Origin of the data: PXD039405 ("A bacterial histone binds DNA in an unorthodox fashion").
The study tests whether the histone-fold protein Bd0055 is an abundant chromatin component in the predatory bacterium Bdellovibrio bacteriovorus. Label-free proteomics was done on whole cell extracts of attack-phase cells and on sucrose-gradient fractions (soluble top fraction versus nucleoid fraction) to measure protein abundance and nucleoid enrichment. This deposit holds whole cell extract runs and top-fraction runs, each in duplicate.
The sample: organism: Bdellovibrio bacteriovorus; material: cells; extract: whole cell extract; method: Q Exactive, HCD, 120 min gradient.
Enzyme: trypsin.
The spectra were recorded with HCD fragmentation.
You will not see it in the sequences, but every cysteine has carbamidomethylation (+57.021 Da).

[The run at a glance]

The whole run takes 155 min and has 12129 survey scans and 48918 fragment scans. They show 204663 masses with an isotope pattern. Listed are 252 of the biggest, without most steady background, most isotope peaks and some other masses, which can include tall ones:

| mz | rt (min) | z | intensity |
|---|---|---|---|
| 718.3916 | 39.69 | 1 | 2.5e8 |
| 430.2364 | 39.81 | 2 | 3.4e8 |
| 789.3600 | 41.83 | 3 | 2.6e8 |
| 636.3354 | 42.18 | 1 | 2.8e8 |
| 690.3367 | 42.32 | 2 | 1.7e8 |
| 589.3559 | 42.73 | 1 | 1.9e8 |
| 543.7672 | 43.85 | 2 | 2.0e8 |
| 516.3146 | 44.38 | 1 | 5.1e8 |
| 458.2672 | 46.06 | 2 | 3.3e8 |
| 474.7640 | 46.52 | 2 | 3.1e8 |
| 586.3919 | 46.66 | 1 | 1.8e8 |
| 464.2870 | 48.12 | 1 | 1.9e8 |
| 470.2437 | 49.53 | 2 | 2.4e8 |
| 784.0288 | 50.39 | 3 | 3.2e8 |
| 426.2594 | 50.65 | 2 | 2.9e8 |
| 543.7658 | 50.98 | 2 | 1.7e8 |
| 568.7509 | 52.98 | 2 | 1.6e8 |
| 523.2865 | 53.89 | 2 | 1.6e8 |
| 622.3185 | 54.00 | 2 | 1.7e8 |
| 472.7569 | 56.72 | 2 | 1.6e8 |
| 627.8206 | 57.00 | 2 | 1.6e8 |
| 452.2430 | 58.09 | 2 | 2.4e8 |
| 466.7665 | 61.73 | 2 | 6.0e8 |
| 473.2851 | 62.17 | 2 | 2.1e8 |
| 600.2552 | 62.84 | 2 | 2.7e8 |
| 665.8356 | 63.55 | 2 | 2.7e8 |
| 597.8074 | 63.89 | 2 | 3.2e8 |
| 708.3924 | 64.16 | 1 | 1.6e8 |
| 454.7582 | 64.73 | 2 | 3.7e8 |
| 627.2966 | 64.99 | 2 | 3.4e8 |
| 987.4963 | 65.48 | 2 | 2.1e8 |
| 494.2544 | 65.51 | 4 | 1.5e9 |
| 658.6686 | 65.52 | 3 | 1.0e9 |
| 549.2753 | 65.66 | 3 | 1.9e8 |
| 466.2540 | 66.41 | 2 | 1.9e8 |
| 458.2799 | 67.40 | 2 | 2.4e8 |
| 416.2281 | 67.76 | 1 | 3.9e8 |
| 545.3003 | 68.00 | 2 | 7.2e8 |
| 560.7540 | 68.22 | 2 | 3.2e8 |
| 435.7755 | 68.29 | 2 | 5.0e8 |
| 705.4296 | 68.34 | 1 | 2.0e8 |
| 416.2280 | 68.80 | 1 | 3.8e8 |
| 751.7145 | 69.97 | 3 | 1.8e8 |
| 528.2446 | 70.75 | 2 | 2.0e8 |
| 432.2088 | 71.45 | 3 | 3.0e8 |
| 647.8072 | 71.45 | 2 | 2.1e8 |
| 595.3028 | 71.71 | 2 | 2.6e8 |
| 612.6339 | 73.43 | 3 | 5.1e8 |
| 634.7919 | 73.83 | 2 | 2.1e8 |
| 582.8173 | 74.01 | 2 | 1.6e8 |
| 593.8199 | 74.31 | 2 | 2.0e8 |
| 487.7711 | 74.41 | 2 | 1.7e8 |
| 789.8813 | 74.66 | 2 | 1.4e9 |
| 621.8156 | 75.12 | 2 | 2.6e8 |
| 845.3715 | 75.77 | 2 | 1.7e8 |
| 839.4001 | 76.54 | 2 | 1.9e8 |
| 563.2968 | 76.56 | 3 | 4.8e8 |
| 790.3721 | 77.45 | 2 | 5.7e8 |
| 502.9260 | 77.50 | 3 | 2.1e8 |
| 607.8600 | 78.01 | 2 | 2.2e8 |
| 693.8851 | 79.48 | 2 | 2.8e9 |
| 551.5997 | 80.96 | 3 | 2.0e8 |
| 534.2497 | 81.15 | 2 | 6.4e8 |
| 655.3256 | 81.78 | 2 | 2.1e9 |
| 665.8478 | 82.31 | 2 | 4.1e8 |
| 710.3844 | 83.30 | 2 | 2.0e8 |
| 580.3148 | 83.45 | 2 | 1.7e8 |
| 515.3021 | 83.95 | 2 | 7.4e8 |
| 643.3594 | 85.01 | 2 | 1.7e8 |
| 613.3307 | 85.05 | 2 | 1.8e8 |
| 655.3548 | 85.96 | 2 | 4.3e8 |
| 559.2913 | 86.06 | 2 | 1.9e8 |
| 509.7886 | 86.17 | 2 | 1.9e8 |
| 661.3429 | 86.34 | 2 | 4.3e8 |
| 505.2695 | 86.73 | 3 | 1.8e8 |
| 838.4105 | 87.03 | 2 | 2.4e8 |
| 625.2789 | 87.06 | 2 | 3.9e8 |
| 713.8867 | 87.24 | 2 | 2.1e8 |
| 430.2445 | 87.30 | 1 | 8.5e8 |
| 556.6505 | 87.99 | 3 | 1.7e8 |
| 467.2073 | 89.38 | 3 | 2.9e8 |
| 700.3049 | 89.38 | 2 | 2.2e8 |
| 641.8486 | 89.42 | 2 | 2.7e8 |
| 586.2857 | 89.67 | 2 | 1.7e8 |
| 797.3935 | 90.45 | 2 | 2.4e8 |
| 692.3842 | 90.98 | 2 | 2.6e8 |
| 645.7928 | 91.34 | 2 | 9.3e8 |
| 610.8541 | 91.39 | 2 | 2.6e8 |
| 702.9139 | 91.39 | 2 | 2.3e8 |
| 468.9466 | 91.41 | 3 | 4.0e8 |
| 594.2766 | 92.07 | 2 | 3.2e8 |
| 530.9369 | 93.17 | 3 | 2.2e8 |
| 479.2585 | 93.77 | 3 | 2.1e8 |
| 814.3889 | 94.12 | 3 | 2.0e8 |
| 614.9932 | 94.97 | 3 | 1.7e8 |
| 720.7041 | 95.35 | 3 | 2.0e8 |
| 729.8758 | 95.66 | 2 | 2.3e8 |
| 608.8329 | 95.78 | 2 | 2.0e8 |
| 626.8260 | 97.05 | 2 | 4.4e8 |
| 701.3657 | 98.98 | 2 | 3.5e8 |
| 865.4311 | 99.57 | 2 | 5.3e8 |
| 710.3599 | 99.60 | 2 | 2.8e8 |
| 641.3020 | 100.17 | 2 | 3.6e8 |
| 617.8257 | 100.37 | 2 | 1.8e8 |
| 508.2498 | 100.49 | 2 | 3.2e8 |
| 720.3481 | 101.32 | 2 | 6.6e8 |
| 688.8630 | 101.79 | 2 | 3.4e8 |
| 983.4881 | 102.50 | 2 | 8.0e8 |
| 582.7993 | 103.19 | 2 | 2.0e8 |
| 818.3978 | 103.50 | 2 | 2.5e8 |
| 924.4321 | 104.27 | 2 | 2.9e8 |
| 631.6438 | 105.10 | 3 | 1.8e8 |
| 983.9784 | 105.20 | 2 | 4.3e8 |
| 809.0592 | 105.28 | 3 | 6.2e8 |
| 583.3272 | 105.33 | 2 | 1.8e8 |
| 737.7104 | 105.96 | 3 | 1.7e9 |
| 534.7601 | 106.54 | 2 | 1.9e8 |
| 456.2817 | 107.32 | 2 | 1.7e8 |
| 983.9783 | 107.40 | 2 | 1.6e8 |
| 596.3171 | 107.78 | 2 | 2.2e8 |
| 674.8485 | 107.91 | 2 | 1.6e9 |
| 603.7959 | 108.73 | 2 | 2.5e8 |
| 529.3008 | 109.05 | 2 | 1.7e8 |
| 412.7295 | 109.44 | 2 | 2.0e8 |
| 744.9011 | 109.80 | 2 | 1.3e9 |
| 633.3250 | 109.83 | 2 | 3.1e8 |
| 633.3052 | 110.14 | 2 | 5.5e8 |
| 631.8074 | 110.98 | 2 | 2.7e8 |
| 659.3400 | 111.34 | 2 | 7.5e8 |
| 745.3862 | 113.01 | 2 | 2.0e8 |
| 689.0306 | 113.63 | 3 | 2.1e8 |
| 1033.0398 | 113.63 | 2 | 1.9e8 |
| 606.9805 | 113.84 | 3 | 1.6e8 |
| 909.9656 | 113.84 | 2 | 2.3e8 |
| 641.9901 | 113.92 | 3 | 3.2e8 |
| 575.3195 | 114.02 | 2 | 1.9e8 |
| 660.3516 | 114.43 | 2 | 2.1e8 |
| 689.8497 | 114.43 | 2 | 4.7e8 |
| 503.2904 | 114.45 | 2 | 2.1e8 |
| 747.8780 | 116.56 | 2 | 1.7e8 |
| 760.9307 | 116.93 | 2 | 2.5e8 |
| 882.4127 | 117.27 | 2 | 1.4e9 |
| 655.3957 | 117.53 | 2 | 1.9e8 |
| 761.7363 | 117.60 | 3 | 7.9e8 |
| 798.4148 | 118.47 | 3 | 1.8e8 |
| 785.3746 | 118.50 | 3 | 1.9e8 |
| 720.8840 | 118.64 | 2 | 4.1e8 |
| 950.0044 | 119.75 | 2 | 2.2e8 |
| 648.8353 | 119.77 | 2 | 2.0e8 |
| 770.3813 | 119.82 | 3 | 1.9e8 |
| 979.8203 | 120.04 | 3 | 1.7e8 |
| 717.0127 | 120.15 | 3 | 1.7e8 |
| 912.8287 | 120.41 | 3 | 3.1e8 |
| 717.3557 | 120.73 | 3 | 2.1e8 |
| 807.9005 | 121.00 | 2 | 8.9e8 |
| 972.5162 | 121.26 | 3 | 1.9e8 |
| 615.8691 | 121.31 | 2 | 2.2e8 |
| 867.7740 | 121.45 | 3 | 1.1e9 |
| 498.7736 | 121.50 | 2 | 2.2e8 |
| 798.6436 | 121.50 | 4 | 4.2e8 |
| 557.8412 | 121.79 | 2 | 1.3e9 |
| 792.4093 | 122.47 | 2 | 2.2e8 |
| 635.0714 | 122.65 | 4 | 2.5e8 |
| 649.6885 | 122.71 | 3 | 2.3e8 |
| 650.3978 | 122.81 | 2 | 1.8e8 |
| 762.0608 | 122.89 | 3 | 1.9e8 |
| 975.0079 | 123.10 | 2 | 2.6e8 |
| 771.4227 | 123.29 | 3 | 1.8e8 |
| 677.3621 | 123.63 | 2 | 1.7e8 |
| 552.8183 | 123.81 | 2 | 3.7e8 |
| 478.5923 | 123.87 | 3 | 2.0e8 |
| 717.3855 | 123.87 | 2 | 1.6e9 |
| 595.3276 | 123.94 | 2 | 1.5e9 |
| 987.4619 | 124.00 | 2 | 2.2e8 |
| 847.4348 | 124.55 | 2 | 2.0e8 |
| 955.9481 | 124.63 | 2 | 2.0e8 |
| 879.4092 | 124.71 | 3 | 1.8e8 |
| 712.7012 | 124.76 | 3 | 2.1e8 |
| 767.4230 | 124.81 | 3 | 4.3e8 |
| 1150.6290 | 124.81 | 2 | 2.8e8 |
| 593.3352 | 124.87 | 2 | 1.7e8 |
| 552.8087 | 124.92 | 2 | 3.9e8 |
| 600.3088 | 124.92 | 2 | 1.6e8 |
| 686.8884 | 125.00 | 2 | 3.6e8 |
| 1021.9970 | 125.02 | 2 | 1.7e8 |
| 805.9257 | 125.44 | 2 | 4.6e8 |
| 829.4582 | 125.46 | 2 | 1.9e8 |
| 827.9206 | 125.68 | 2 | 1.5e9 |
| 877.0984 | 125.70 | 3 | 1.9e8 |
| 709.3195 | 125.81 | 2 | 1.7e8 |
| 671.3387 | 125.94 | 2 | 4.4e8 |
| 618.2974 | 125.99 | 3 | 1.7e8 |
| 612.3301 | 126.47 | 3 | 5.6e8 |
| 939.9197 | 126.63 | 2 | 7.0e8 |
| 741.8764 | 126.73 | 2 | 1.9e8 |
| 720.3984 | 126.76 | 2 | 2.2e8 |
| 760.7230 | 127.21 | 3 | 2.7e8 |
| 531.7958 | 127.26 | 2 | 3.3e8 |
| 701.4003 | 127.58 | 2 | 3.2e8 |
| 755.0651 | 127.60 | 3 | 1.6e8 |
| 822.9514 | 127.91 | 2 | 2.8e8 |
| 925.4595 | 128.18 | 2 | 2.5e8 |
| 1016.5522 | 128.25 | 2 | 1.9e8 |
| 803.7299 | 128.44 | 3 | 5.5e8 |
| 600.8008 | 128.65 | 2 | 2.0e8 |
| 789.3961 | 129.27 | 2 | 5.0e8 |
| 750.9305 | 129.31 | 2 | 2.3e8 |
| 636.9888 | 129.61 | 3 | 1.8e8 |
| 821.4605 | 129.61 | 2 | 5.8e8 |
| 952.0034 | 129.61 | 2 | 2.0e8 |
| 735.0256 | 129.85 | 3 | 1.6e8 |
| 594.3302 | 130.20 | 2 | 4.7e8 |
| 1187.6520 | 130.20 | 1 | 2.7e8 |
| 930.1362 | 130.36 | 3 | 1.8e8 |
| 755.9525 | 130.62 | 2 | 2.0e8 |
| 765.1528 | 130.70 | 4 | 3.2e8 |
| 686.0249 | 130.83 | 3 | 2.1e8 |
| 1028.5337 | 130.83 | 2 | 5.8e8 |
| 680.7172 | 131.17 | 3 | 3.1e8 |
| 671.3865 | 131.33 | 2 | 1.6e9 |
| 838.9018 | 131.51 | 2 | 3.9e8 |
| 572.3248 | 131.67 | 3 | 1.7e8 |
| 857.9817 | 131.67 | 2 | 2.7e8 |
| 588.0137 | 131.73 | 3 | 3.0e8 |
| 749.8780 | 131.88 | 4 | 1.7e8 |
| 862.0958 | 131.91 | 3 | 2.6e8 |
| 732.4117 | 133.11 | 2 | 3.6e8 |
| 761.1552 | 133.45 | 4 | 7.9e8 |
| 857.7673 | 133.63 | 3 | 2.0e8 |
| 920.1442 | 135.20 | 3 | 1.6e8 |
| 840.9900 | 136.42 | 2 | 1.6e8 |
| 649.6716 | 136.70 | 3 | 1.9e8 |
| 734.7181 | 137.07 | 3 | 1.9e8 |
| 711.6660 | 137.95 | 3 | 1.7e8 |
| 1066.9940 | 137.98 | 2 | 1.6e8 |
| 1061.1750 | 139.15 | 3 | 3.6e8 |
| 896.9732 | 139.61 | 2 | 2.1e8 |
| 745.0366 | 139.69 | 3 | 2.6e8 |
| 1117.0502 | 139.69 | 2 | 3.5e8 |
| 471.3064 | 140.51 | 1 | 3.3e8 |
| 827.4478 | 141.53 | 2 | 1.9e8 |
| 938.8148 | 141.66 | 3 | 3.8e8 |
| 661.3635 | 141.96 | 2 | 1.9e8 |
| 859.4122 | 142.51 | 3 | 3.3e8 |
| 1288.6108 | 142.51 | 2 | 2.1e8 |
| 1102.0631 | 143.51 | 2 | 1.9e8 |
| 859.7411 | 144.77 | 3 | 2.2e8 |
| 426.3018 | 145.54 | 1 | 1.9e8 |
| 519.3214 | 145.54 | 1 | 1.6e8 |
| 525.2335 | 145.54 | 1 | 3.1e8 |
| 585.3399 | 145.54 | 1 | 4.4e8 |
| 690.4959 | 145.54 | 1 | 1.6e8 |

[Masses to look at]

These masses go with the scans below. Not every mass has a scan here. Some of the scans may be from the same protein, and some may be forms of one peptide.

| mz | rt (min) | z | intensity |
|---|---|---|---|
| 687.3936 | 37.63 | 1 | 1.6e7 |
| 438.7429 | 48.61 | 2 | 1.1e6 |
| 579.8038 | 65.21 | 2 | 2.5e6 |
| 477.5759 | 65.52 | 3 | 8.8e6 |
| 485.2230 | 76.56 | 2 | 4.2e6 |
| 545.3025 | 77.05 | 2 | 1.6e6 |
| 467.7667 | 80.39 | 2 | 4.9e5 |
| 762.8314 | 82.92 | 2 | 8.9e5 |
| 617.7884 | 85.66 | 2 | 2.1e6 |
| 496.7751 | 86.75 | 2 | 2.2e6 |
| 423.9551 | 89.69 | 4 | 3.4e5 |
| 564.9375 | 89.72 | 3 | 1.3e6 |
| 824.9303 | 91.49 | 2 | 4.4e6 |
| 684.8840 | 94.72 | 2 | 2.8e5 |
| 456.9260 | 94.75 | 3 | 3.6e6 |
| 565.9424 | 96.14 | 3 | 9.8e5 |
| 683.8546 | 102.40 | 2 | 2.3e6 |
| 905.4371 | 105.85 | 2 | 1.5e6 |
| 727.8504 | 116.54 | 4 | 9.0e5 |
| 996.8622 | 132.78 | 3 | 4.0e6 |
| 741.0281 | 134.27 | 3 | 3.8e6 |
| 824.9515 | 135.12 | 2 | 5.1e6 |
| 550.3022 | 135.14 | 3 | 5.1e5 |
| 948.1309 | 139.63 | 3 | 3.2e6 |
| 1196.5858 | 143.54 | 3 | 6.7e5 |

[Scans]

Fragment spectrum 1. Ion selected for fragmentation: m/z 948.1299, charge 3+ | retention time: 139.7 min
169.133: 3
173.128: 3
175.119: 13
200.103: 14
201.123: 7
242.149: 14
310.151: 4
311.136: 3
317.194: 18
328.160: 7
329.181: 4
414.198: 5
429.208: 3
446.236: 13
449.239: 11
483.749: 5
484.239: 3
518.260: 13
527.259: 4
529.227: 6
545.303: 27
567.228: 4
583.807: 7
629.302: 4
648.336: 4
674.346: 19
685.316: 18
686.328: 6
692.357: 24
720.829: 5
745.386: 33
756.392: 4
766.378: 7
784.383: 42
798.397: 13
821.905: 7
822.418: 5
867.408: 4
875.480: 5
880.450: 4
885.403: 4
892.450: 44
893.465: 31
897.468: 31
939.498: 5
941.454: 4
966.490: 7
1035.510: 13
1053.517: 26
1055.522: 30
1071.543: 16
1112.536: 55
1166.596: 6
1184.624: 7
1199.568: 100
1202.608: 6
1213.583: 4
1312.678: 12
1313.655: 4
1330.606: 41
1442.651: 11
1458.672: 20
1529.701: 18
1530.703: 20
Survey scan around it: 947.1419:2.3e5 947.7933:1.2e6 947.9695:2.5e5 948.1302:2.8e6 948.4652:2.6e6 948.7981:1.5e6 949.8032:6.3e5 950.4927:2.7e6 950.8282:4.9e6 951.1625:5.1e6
Call: VPSQTDGVLSSLQAQMSGYFAEVEAAR via the M+1 peak, probability 98%
From: Sigma factor sigB regulation protein rsbU (rsbU, Q6MKI6)
Fragment matches: [(175.119, "y1"), (317.194, "y3"), (446.236, "y4"), (545.303, "y5"), (674.346, "y6"), (745.386, "y7"), (892.450, "y8"), (1055.522, "y9"), (1112.536, "y10"), (1199.568, "y11"), (1330.606, "y12"), (1458.672, "y13"), (1529.701, "y14"), (685.316, "b7"), (784.383, "b8"), (897.468, "b9"), (1071.543, "b11"), (1184.624, "b12"), (1312.678, "b13"), (429.208, "y4-NH3"), (720.829, "y13-H2O²⁺"), (766.378, "b8-H2O"), (880.450, "b9-NH3"), (966.490, "b10-H2O"), (1053.517, "b11-H2O"), (1166.596, "b12-H2O"), (169.133, "a2"), (756.392, "a8"), (173.128, "LS-CO internal"), (200.103, "QA internal"), (201.123, "LS internal"), (242.149, "LQ internal"), (311.136, "YF internal"), (328.160, "QAQ internal"), (329.181, "SLQ internal"), (414.198, "PSQT internal"), (529.227, "PSQTD internal"), (1530.703, "y14 13C")]

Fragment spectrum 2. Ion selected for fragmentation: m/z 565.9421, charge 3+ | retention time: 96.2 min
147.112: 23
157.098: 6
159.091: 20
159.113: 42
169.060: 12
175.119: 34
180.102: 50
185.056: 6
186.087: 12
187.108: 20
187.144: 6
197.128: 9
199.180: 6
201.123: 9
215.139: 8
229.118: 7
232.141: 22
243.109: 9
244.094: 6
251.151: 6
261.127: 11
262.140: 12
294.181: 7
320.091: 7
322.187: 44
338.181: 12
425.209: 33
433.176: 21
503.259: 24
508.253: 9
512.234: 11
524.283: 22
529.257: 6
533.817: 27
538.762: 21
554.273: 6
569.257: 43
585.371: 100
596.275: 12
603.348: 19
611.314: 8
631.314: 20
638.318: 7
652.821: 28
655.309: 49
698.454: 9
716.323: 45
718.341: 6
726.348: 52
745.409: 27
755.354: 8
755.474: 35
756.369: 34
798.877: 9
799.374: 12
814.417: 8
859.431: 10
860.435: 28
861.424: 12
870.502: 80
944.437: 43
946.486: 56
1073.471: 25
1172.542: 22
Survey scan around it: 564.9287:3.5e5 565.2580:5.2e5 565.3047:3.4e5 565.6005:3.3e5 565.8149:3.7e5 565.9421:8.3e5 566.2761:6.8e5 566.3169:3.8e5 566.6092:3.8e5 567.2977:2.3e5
Call: VSSIHVNGWFGSYDK, probability 99%
From: Putative hydrolase (Bd0963, Q6MP97)
Fragment matches: [(147.112, "y1"), (262.140, "y2"), (425.209, "y3"), (512.234, "y4"), (569.257, "y5"), (716.323, "y6"), (1073.471, "y9"), (1172.542, "y10"), (655.309, "y11²⁺"), (755.354, "y13²⁺"), (798.877, "y14²⁺"), (187.108, "b2"), (524.283, "b5"), (159.113, "a2"), (338.181, "SIH internal"), (159.091, "immonium W"), (799.374, "y14²⁺ 13C")]
Another precursor seems to contribute: IM(ox)DGLPVTIR (2+), giving y1 175.119, b2 261.127, b4 433.176, y5 585.371, y6 698.454, y7 755.474, y8 870.502

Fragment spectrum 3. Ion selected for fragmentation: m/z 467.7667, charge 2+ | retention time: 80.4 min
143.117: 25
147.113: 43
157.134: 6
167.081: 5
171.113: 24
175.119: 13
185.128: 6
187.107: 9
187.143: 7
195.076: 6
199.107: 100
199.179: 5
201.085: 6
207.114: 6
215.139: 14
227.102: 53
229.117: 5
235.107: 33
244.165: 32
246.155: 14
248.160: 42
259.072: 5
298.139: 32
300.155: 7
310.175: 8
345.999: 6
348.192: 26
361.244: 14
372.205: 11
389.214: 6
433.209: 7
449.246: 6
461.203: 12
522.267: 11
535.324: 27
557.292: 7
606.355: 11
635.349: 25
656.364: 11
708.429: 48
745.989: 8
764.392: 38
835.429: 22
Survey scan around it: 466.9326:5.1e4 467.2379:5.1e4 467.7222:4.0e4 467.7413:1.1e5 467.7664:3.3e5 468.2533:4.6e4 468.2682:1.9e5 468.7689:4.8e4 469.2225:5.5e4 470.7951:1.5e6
Call: EPAYILTK, probability 95%
From: Cell wall surface anchor family protein (Bd3266, Q6MIA1)
Fragment matches: [(147.113, "y1"), (248.160, "y2"), (361.244, "y3"), (708.429, "y6"), (227.102, "b2"), (298.139, "b3"), (461.203, "b4"), (199.107, "a2"), (433.209, "a4"), (187.143, "LT-CO internal"), (207.114, "AY-CO internal"), (215.139, "LT internal"), (235.107, "AY internal"), (348.192, "AYI internal")]

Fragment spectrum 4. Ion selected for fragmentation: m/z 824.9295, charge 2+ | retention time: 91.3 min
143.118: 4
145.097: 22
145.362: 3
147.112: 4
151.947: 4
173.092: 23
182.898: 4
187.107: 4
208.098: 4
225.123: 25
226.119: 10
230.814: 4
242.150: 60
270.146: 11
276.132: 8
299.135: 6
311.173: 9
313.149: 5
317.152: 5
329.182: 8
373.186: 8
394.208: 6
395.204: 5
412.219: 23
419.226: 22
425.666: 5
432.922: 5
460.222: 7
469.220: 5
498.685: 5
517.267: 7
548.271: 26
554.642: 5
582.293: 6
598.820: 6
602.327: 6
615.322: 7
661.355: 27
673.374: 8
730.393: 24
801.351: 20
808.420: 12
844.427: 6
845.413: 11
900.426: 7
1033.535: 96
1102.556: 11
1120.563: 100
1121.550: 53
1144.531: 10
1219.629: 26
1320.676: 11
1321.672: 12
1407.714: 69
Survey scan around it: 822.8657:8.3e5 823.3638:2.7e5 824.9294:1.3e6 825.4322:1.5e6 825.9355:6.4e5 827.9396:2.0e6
Call: LQSTVSPQFLEGTNK, probability 99%
From: Sigma factor sigB regulation protein rsbU (rsbU, Q6MKI6)
Fragment matches: [(147.112, "y1"), (419.226, "y4"), (548.271, "y5"), (661.355, "y6"), (808.420, "y7"), (1033.535, "y9"), (517.267, "y9²⁺"), (1120.563, "y10"), (1219.629, "y11"), (1320.676, "y12"), (1407.714, "y13"), (242.150, "b2"), (329.182, "b3"), (1102.556, "y10-H2O"), (225.123, "b2-NH3"), (311.173, "b3-H2O"), (412.219, "b4-H2O"), (187.107, "VS internal"), (226.119, "PQ internal"), (276.132, "QF internal"), (313.149, "SPQ internal"), (373.186, "PQF internal"), (460.222, "SPQF internal"), (1321.672, "y12 13C")]

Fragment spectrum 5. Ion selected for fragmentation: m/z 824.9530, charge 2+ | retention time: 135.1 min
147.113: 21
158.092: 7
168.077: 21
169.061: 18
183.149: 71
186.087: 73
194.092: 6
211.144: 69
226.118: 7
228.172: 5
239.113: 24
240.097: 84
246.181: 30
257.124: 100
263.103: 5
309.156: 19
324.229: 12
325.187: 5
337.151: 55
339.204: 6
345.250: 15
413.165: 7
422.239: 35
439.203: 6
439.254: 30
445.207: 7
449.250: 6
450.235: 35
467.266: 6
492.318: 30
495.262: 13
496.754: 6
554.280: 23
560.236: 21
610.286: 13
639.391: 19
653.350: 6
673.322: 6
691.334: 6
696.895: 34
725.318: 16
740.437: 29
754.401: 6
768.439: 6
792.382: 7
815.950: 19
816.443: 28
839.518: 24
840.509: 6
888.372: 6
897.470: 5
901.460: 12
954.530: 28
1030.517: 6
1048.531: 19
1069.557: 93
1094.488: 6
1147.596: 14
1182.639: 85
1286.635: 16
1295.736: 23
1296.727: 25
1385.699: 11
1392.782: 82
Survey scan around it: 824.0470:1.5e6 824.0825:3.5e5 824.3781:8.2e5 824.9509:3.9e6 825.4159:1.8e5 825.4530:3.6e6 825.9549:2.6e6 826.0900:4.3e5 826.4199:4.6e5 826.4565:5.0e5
Call: QGAPLIDDVTFFVVK, probability 99%
From: Sigma factor sigB regulation protein rsbU (rsbU, Q6MKI6)
Fragment matches: [(147.113, "y1"), (246.181, "y2"), (345.250, "y3"), (492.318, "y4"), (639.391, "y5"), (740.437, "y6"), (954.530, "y8"), (1069.557, "y9"), (1182.639, "y10"), (1295.736, "y11"), (1392.782, "y12"), (696.895, "y12²⁺"), (186.087, "b2"), (257.124, "b3"), (467.266, "b5"), (228.172, "y2-H2O"), (168.077, "b2-H2O"), (169.061, "b2-NH3"), (239.113, "b3-H2O"), (240.097, "b3-NH3"), (337.151, "b4-NH3"), (449.250, "b5-H2O"), (450.235, "b5-NH3"), (792.382, "b8-H2O"), (1286.635, "b12-H2O"), (1385.699, "b13-H2O"), (158.092, "a2"), (815.950, "p-H2O²⁺"), (816.443, "p-NH3²⁺"), (183.149, "PL-CO internal"), (211.144, "PL internal"), (226.118, "GAP internal"), (324.229, "PLI internal"), (339.204, "GAPL internal"), (439.254, "PLID internal"), (495.262, "VTFF internal"), (554.280, "PLIDD internal"), (653.350, "PLIDDV internal")]

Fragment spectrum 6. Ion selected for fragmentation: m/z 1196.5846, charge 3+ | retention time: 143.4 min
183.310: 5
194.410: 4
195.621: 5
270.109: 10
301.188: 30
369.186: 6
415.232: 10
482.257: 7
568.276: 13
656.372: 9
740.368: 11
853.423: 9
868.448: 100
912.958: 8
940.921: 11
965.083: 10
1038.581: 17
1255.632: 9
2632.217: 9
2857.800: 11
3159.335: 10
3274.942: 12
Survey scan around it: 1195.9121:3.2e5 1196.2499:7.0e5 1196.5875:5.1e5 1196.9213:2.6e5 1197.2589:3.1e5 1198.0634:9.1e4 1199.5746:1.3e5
Call: DSVYEQTTIQVEPGDLVFFYTDGIPDIQNPGK via the M+2 peak, probability 60%; alternatively another sequence or form, probability 40%
From: Sigma factor sigB regulation protein rsbU (rsbU, Q6MKI6), if the peptide is right
Fragment matches: [(301.188, "y3"), (415.232, "y4"), (656.372, "y6"), (868.448, "y8"), (482.257, "y9-H2O²⁺"), (270.109, "PGD internal"), (568.276, "PDIQN internal")]

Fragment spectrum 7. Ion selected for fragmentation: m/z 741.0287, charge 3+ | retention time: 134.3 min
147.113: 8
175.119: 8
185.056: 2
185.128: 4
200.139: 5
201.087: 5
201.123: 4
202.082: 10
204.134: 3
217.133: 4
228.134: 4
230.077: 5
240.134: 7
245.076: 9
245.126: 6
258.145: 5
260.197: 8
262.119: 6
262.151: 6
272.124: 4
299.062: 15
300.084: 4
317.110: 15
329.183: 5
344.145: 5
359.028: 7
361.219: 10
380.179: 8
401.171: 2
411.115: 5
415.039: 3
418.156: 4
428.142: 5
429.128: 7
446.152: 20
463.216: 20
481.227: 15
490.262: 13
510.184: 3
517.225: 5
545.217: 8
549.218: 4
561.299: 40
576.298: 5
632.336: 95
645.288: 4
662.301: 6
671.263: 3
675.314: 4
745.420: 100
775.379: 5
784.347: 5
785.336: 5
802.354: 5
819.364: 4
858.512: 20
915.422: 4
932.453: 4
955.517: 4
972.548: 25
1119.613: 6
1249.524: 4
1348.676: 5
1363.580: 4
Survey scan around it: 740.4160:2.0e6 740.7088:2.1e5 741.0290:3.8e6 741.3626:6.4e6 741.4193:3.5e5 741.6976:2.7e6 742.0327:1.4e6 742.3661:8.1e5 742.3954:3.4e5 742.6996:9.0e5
Call: SNDEVGSLADNFNIIAAEVSR, probability 99%
From: Sigma factor sigB regulation protein rsbU (rsbU, Q6MKI6)
Fragment matches: [(175.119, "y1"), (262.151, "y2"), (361.219, "y3"), (490.262, "y4"), (561.299, "y5"), (632.336, "y6"), (745.420, "y7"), (858.512, "y8"), (972.548, "y9"), (1119.613, "y10"), (1348.676, "y12"), (202.082, "b2"), (317.110, "b3"), (446.152, "b4"), (545.217, "b5"), (802.354, "b8"), (1249.524, "b12"), (1363.580, "b13"), (245.126, "y2-NH3"), (955.517, "y9-NH3"), (185.056, "b2-NH3"), (300.084, "b3-NH3"), (428.142, "b4-H2O"), (429.128, "b4-NH3"), (671.263, "b7-H2O"), (784.347, "b8-H2O"), (785.336, "b8-NH3"), (418.156, "a4"), (517.225, "a5"), (185.128, "LA internal"), (200.139, "NI-CO internal"), (201.087, "AE internal"), (201.123, "SL internal"), (228.134, "NI internal"), (230.077, "ND internal"), (240.134, "GSL-H2O internal"), (245.076, "DE internal"), (258.145, "GSL internal"), (262.119, "NF internal"), (272.124, "AAE internal"), (329.183, "GSLA internal"), (344.145, "DEV internal")]

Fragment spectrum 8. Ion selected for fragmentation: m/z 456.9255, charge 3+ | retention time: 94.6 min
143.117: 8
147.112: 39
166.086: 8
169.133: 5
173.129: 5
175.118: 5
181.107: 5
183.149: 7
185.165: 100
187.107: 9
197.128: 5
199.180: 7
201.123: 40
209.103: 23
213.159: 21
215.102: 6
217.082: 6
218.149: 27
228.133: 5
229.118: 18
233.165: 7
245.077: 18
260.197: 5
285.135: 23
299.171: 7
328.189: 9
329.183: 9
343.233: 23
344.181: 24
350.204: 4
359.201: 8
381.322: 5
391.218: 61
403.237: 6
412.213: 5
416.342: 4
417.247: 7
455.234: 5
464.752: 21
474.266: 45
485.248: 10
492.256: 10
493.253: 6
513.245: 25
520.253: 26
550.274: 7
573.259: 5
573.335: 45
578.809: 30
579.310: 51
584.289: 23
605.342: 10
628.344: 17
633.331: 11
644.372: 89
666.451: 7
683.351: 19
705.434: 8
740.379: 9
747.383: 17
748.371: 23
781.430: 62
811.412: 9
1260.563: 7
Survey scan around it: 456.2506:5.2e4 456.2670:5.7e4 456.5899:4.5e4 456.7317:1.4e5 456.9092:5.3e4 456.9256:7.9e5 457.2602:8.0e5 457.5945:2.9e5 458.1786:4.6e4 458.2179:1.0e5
Call: IVDLFHAVGAQAK, probability 99%
From: Putative hydrolase (Bd0963, Q6MP97)
Fragment matches: [(147.112, "y1"), (218.149, "y2"), (417.247, "y4"), (474.266, "y5"), (573.335, "y6"), (644.372, "y7"), (781.430, "y8"), (391.218, "y8²⁺"), (464.752, "y9²⁺"), (578.809, "y11²⁺"), (628.344, "y12²⁺"), (213.159, "b2"), (328.189, "b3"), (201.123, "y2-NH3"), (329.183, "y3-NH3"), (185.165, "a2"), (181.107, "HA-CO internal"), (187.107, "VD-CO internal"), (209.103, "HA internal"), (215.102, "VD internal"), (228.133, "AVG internal"), (229.118, "DL internal"), (285.135, "FH internal"), (299.171, "AVGA internal"), (513.245, "DLFH internal")]

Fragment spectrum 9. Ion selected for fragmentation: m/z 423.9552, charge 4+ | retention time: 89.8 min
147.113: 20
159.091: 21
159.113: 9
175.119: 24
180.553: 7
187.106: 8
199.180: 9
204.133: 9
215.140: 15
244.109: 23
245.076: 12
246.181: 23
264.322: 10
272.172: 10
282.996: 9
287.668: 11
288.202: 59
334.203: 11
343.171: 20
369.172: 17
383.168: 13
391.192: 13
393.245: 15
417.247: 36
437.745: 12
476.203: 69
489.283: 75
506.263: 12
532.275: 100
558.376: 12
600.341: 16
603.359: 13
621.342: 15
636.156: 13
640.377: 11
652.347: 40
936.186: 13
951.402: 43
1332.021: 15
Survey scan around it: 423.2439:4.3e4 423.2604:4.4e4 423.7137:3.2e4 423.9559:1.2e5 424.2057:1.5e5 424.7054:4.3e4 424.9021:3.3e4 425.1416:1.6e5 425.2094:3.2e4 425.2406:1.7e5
Call: DFHHEVADPLDEIR, probability 90%
From: Uncharacterized protein (Bd2910, Q6MJ73)
Fragment matches: [(175.119, "y1"), (288.202, "y2"), (417.247, "y3"), (532.275, "y4"), (383.168, "b6²⁺"), (951.402, "b8"), (476.203, "b8²⁺")]

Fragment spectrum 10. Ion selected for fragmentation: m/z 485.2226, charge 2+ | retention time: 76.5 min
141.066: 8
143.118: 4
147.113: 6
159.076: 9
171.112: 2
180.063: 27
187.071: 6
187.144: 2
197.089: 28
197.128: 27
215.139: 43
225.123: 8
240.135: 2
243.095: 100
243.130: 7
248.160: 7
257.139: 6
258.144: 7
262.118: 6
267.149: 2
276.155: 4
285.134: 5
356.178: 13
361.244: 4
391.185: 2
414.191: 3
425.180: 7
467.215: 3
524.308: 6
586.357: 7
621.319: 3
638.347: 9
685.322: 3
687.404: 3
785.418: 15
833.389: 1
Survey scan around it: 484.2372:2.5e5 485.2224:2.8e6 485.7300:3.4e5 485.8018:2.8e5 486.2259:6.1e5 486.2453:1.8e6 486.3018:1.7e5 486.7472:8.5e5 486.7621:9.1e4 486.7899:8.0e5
Call: HFFFDEK, probability 60%; alternatively another sequence or form, probability 40%
From: Putative hydrolase (Bd0963, Q6MP97), if the peptide is right
Fragment matches: [(147.113, "y1"), (276.155, "y2"), (391.185, "y3"), (685.322, "y5"), (285.134, "b2"), (258.144, "y2-H2O"), (414.191, "b3-H2O"), (257.139, "a2")]

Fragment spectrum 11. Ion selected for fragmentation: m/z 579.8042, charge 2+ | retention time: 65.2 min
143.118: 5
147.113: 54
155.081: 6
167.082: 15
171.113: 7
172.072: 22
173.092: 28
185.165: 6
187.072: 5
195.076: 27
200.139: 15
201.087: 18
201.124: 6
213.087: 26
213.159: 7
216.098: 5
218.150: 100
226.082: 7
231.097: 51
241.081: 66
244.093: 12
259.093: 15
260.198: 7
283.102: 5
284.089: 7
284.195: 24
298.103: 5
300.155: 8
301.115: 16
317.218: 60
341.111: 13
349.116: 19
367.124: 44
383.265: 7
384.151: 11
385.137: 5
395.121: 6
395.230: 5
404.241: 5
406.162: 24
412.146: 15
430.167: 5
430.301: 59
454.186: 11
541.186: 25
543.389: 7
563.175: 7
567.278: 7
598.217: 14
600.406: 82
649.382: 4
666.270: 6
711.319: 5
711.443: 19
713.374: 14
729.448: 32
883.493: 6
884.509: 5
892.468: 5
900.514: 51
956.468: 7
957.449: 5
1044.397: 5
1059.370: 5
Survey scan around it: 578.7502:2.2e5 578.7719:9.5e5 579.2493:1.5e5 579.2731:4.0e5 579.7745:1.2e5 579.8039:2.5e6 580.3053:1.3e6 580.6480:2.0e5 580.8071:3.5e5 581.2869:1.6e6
Call: EEGNEGILVAK, probability 99%
From: Class III signal peptide-containing protein (B9G79_05695, A0A1Z3N6L6)
Fragment matches: [(147.113, "y1"), (218.150, "y2"), (317.218, "y3"), (430.301, "y4"), (543.389, "y5"), (600.406, "y6"), (729.448, "y7"), (900.514, "y9"), (259.093, "b2"), (200.139, "y2-H2O"), (201.124, "y2-NH3"), (711.443, "y7-H2O"), (883.493, "y9-NH3"), (241.081, "b2-H2O"), (298.103, "b3-H2O"), (412.146, "b4-H2O"), (541.186, "b5-H2O"), (231.097, "a2"), (143.118, "GI-CO internal"), (171.113, "GI internal"), (172.072, "GN internal"), (185.165, "LV-CO internal"), (187.072, "EG internal"), (213.159, "LV internal"), (216.098, "NE-CO internal"), (226.082, "NE-H2O internal"), (244.093, "NE internal"), (283.102, "EGN-H2O internal"), (284.195, "GIL internal"), (300.155, "EGI internal"), (301.115, "EGN internal"), (383.265, "GILV internal")]

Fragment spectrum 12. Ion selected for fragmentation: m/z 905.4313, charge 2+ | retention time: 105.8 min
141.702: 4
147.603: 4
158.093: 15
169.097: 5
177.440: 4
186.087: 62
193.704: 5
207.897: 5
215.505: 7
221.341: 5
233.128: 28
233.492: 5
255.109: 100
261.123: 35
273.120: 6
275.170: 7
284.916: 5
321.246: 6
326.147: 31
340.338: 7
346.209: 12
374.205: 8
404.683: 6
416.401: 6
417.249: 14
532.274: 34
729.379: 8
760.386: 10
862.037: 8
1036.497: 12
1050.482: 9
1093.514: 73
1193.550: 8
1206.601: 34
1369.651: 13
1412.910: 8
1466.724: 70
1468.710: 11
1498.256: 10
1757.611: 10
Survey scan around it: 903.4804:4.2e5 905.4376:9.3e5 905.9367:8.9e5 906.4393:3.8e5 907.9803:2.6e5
Call: NASAPYIGFEEVDAAQK, probability 90%
From: Cell wall surface anchor family protein (Bd3266, Q6MIA1)
Fragment matches: [(275.170, "y2"), (346.209, "y3"), (417.249, "y4"), (532.274, "y5"), (760.386, "y7"), (1036.497, "y9"), (1093.514, "y10"), (1206.601, "y11"), (1369.651, "y12"), (1466.724, "y13"), (186.087, "b2"), (273.120, "b3"), (1050.482, "b10"), (255.109, "b3-H2O"), (326.147, "b4-H2O"), (158.093, "a2"), (169.097, "AP internal"), (233.128, "PY-CO internal"), (261.123, "PY internal"), (374.205, "PYI internal")]

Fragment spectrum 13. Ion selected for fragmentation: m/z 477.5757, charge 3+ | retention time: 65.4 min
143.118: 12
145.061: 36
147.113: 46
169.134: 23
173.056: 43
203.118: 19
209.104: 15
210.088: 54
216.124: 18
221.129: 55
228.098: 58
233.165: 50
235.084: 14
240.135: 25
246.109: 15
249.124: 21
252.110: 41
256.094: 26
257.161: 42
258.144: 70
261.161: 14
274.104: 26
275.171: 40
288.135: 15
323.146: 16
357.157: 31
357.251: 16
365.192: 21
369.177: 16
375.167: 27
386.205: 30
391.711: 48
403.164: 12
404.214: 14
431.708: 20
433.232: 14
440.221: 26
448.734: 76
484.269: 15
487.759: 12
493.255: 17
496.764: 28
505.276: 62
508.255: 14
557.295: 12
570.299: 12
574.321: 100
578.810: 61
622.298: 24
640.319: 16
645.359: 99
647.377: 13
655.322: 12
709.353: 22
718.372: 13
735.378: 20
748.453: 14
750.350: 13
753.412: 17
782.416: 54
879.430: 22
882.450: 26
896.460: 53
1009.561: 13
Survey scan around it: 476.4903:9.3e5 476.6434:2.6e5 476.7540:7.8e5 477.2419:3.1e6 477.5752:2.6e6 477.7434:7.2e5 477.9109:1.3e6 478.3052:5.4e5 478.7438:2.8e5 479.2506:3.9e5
Call: DGTFINHAGLEQK via the M+1 peak, probability 90%
From: NADH dehydrogenase I chain G (nuoG, Q6MIR8)
Fragment matches: [(147.113, "y1"), (275.171, "y2"), (404.214, "y3"), (574.321, "y5"), (645.359, "y6"), (782.416, "y7"), (391.711, "y7²⁺"), (896.460, "y8"), (448.734, "y8²⁺"), (505.276, "y9²⁺"), (578.810, "y10²⁺"), (173.056, "b2"), (274.104, "b3"), (257.161, "y2-H2O"), (258.144, "y2-NH3"), (386.205, "y3-H2O"), (557.295, "y5-NH3"), (879.430, "y8-NH3"), (440.221, "y8-NH3²⁺"), (496.764, "y9-NH3²⁺"), (570.299, "y10-NH3²⁺"), (256.094, "b3-H2O"), (403.164, "b4-H2O"), (145.061, "a2"), (246.109, "a3"), (209.104, "HA internal"), (221.129, "TF-CO internal"), (233.165, "FI-CO internal"), (249.124, "TF internal"), (252.110, "NH internal"), (261.161, "FI internal"), (323.146, "NHA internal"), (365.192, "INH internal")]

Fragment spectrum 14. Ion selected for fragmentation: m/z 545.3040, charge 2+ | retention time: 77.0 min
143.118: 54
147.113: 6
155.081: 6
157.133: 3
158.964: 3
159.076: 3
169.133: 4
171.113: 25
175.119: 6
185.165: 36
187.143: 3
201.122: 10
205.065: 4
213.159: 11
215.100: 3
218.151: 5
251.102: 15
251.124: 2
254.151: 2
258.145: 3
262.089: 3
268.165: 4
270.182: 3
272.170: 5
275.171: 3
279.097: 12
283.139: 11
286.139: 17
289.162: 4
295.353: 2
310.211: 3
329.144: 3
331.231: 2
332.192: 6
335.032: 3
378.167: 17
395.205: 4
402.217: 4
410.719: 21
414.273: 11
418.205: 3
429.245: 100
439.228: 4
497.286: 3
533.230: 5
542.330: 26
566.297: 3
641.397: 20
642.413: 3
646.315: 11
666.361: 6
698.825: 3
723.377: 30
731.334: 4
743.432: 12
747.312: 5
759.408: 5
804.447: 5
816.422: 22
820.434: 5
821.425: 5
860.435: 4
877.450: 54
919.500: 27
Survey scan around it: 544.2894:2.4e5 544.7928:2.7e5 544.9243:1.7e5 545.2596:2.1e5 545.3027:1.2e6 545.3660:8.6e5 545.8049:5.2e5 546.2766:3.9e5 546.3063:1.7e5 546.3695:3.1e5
Call: AVDYVLPGQK, probability 90%
From: Uncharacterized protein (Bd2910, Q6MJ73)
Fragment matches: [(147.113, "y1"), (275.171, "y2"), (332.192, "y3"), (429.245, "y4"), (542.330, "y5"), (641.397, "y6"), (171.113, "b2"), (286.139, "b3"), (143.118, "a2"), (258.145, "a3"), (155.081, "PG internal"), (185.165, "VL-CO internal"), (213.159, "VL internal"), (215.100, "VD internal"), (251.102, "DY-CO internal"), (268.165, "LPG internal"), (279.097, "DY internal"), (283.139, "PGQ internal"), (310.211, "VLP internal"), (378.167, "VDY internal")]

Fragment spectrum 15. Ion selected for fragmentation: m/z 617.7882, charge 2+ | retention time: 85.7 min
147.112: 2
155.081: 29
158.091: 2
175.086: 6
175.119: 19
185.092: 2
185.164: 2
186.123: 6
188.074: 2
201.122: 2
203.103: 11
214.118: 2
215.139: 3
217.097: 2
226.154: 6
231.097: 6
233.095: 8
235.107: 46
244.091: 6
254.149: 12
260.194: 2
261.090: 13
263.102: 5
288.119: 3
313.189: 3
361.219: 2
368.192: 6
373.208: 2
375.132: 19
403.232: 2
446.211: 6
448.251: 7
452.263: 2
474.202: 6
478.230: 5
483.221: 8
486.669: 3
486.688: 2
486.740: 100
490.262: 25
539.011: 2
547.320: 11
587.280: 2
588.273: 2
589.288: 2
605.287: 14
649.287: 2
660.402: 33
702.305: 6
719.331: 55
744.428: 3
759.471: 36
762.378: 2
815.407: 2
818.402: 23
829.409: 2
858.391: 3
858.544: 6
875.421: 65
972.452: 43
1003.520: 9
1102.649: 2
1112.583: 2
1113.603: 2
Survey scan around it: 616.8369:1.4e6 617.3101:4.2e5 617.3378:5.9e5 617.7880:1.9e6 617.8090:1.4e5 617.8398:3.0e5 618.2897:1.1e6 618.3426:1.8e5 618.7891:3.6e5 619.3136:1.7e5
Call: DFPGVNDSVER, probability 99%
From: Sigma factor sigB regulation protein rsbU (rsbU, Q6MKI6)
Fragment matches: [(175.119, "y1"), (403.232, "y3"), (490.262, "y4"), (605.287, "y5"), (719.331, "y6"), (818.402, "y7"), (875.421, "y8"), (486.740, "y9²⁺"), (263.102, "b2"), (158.091, "y1-NH3"), (587.280, "y5-H2O"), (702.305, "y6-NH3"), (858.391, "y8-NH3"), (478.230, "y9-NH3²⁺"), (235.107, "a2"), (155.081, "PG internal"), (186.123, "VN-CO internal"), (214.118, "VN internal"), (254.149, "PGV internal"), (368.192, "PGVN internal"), (483.221, "PGVND internal")]
Another precursor seems to contribute: MENVVIVSSVR (2+), giving b2 261.090, y3 361.219, b3 375.132, y4 448.251, b4 474.202, y5 547.320, y6 660.402, y7 759.471, y8 858.544

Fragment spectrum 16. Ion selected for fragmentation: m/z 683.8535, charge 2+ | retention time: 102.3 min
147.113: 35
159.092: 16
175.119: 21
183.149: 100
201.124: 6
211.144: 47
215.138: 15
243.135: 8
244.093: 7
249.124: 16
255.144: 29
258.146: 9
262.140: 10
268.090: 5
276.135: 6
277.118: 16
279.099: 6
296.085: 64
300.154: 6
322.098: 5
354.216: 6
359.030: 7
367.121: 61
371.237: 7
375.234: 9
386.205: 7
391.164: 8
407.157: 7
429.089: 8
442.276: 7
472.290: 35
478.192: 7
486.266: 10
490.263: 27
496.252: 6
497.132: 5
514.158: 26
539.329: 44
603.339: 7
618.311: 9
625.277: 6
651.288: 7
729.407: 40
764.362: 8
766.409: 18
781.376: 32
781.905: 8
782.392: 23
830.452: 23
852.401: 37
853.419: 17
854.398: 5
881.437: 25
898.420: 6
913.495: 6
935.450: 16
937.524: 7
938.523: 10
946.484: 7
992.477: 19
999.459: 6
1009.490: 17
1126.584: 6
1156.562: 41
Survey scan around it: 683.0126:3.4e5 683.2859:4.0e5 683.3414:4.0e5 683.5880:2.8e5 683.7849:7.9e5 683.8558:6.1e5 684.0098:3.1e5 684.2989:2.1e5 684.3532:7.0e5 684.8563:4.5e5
Call: PIFQDYLSQQK, probability 99%
From: Sigma factor sigB regulation protein rsbU (rsbU, Q6MKI6)
Fragment matches: [(147.113, "y1"), (490.263, "y4"), (603.339, "y5"), (766.409, "y6"), (881.437, "y7"), (1009.490, "y8"), (1156.562, "y9"), (211.144, "b2"), (486.266, "b4"), (764.362, "b6"), (258.146, "y2-NH3"), (386.205, "y3-NH3"), (992.477, "y8-NH3"), (183.149, "a2"), (391.164, "FQD internal"), (407.157, "QDY internal")]

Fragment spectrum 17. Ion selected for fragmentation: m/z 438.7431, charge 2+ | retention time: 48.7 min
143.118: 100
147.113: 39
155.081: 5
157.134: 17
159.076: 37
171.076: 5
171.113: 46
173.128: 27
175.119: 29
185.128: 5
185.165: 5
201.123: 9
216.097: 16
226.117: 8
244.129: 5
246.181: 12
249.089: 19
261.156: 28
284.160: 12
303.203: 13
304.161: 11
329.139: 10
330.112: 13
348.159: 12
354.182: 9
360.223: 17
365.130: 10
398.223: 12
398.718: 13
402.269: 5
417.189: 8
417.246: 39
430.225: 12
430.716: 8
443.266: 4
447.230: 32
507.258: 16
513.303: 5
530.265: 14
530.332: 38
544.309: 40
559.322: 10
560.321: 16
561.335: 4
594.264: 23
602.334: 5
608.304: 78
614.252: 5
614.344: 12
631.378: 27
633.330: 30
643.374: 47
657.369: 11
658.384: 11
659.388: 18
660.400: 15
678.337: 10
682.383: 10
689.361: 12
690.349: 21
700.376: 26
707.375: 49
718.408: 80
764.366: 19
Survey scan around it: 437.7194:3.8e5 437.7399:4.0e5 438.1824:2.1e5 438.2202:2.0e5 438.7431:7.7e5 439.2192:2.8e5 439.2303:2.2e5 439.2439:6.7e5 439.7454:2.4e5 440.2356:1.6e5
Call: SASTIIER, probability 99%
From: Sigma factor sigB regulation protein rsbU (rsbU, Q6MKI6)
Fragment matches: [(175.119, "y1"), (304.161, "y2"), (417.246, "y3"), (530.332, "y4"), (631.378, "y5"), (718.408, "y6"), (159.076, "b2"), (513.303, "y4-NH3")]
Another precursor seems to contribute: GLVTM(ox)VNK (2+), giving y1 147.113, b2 171.113, y2 261.156, y3 360.223, y4 507.258, y5 608.304, y6 707.375

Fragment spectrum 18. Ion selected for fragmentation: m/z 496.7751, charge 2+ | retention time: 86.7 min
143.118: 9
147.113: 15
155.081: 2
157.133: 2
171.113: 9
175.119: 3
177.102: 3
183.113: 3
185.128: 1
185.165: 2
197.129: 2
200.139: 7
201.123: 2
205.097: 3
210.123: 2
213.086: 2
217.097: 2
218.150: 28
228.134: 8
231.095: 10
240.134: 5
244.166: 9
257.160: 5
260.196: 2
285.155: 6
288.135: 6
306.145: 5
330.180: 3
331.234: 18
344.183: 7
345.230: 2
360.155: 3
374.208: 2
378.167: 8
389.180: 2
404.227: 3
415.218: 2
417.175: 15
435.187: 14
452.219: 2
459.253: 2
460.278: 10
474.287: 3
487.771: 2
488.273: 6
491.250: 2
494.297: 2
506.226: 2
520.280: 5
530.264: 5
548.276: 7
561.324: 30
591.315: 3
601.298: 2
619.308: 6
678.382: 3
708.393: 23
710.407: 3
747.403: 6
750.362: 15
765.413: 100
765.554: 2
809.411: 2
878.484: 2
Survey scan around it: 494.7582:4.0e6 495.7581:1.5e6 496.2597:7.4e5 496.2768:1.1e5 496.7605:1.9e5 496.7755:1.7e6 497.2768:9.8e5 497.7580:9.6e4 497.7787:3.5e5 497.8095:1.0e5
Call: GGLGFTEIAK, probability 99%
From: Putative hydrolase (Bd0963, Q6MP97)
Fragment matches: [(147.113, "y1"), (218.150, "y2"), (331.234, "y3"), (460.278, "y4"), (561.324, "y5"), (708.393, "y6"), (765.413, "y7"), (228.134, "b3"), (285.155, "b4"), (201.123, "y2-NH3"), (747.403, "y7-H2O"), (374.208, "y7-H2O²⁺"), (459.253, "y9-H2O²⁺"), (210.123, "b3-H2O"), (200.139, "a3"), (257.160, "a4"), (487.771, "p-H2O²⁺"), (143.118, "GL-CO internal"), (157.133, "IA-CO internal"), (171.113, "GL internal"), (177.102, "GF-CO internal"), (185.128, "IA internal"), (205.097, "GF internal"), (213.086, "TE-H2O internal"), (231.095, "TE internal"), (288.135, "GFT-H2O internal"), (306.145, "GFT internal"), (344.183, "TEI internal"), (360.155, "FTE-H2O internal"), (378.167, "FTE internal"), (415.218, "TEIA internal"), (435.187, "GFTE internal"), (491.250, "FTEI internal")]

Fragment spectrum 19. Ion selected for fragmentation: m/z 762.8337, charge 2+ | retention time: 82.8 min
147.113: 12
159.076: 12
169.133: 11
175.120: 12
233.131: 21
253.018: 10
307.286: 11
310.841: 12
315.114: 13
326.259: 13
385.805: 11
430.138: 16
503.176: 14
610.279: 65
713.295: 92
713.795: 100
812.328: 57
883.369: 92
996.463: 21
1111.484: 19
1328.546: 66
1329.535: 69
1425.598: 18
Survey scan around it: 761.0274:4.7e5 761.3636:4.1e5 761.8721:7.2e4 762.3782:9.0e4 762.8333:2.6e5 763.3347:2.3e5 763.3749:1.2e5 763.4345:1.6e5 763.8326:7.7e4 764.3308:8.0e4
Call: VPGCDLASDQFCR, probability 99%
From: Putative hydrolase (Bd0963, Q6MP97)
Fragment matches: [(175.120, "y1"), (610.279, "y4"), (812.328, "y6"), (883.369, "y7"), (996.463, "y8"), (1111.484, "y9"), (1328.546, "y11"), (1425.598, "y12"), (713.295, "y12²⁺"), (169.133, "a2"), (159.076, "AS internal"), (315.114, "PGC internal"), (430.138, "PGCD internal"), (713.795, "y12²⁺ 13C")]

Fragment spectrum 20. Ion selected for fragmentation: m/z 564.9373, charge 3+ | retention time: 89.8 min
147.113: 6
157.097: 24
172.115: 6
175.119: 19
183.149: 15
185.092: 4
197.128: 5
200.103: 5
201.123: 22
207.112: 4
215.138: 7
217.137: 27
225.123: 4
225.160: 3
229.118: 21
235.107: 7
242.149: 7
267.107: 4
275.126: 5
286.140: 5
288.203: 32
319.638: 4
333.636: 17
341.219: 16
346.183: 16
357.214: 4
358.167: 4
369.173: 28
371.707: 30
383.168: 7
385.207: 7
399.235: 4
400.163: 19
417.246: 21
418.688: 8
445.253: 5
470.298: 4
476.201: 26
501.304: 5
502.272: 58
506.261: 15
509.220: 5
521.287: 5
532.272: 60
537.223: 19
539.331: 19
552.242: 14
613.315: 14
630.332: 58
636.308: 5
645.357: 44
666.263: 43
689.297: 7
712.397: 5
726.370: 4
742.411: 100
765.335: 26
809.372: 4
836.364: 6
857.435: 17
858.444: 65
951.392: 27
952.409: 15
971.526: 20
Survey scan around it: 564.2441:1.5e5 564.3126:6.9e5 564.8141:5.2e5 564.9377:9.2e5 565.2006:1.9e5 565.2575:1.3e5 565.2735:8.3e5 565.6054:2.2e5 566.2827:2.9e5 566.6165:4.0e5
The same neutral mass as scan 9, at another charge and at about the same time. Shared peaks include scan 9's b6²⁺, b8, b8²⁺, y1, y2, y3 and y4.
Call: DFHHEVADPLDEIR, probability 99%
From: Uncharacterized protein (Bd2910, Q6MJ73)
Fragment matches: [(175.119, "y1"), (288.203, "y2"), (417.246, "y3"), (532.272, "y4"), (645.357, "y5"), (742.411, "y6"), (371.707, "y6²⁺"), (857.435, "y7"), (400.163, "b3"), (537.223, "b4"), (666.263, "b5"), (333.636, "b5²⁺"), (765.335, "b6"), (383.168, "b6²⁺"), (836.364, "b7"), (418.688, "b7²⁺"), (951.392, "b8"), (476.201, "b8²⁺"), (399.235, "y3-H2O"), (235.107, "a2"), (201.123, "EV-CO internal"), (229.118, "EV internal"), (267.107, "HE internal"), (275.126, "HH internal"), (286.140, "VAD internal")]
Another precursor seems to contribute: GVLDLQGVNGR (2+), giving b2 157.097, y3 346.183, b4 385.207, y4 445.253, y5 502.272, y6 630.332, y8 858.444, y9 971.526

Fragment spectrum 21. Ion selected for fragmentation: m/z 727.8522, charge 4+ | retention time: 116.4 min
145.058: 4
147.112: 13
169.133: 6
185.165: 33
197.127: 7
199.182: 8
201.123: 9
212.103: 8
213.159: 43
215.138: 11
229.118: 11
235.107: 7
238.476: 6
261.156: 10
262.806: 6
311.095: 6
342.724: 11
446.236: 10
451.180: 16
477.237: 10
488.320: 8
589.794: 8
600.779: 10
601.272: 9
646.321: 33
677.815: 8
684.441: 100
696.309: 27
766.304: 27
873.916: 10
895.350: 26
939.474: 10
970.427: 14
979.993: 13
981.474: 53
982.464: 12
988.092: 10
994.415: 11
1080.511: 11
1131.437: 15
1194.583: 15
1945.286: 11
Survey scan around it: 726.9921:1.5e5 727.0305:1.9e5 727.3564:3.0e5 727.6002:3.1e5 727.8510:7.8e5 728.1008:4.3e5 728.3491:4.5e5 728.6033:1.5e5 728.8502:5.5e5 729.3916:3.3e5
Call: no reliable match

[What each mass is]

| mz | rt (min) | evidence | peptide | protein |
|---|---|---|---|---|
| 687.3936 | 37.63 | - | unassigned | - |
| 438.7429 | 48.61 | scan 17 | SASTIIER | rsbU |
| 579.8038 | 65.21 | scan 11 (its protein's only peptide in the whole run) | EEGNEGILVAK | Class III signal peptide-containing protein (A0A1Z3N6L6) (rests on one peptide) |
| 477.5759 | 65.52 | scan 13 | DGTFINHAGLEQK via the M+1 peak | nuoG |
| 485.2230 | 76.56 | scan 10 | HFFFDEK (uncertain) | Putative hydrolase (Q6MP97), if the peptide is right |
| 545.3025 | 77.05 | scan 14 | AVDYVLPGQK | Uncharacterized protein (Q6MJ73) |
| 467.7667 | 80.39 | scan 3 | EPAYILTK | Cell wall surface anchor family protein (Q6MIA1) |
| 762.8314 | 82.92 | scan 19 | VPGCDLASDQFCR | Putative hydrolase (Q6MP97) |
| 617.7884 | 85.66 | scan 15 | DFPGVNDSVER | rsbU |
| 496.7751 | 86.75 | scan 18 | GGLGFTEIAK | Putative hydrolase (Q6MP97) |
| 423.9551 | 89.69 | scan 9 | DFHHEVADPLDEIR | Uncharacterized protein (Q6MJ73) |
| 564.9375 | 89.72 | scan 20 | DFHHEVADPLDEIR | Uncharacterized protein (Q6MJ73) |
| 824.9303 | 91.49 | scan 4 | LQSTVSPQFLEGTNK | rsbU |
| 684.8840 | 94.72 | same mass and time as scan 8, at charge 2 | IVDLFHAVGAQAK | Putative hydrolase (Q6MP97) |
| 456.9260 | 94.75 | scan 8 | IVDLFHAVGAQAK | Putative hydrolase (Q6MP97) |
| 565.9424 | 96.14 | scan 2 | VSSIHVNGWFGSYDK | Putative hydrolase (Q6MP97) |
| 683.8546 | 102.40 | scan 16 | PIFQDYLSQQK | rsbU |
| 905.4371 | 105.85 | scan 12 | NASAPYIGFEEVDAAQK | Cell wall surface anchor family protein (Q6MIA1) |
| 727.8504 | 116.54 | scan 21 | unassigned | - |
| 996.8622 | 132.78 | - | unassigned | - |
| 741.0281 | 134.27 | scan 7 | SNDEVGSLADNFNIIAAEVSR | rsbU |
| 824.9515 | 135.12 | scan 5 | QGAPLIDDVTFFVVK | rsbU |
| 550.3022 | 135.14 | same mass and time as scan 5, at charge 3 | QGAPLIDDVTFFVVK | rsbU |
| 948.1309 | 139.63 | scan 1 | VPSQTDGVLSSLQAQMSGYFAEVEAAR via the M+1 peak | rsbU |
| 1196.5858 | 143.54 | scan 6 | DSVYEQTTIQVEPGDLVFFYTDGIPDIQNPGK via the M+2 peak (uncertain) | rsbU, if the peptide is right |

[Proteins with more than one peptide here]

- Scans 1, 4, 5, 7, 15, 16 and 17: 7 peptides of Sigma factor sigB regulation protein rsbU (rsbU, Q6MKI6). These scans cover residues 71-81, 119-145, 216-230, 330-350, 435-442, 573-583 and 593-607 of its 612 residues. Scan 6 may belong here too.
- Scans 2, 8, 18 and 19: 4 peptides of Putative hydrolase (Bd0963, Q6MP97). These scans cover residues 132-144, 167-194 and 261-270 of its 277 residues. Scan 10 may belong here too.
- Scans 3 and 12: 2 peptides of Cell wall surface anchor family protein (Bd3266, Q6MIA1). These scans cover residues 1141-1148 and 1361-1377 of its 1567 residues.
- Scans 9, 14 and 20: 2 peptides of Uncharacterized protein (Bd2910, Q6MJ73). These scans cover residues 107-120 and 232-241 of its 316 residues.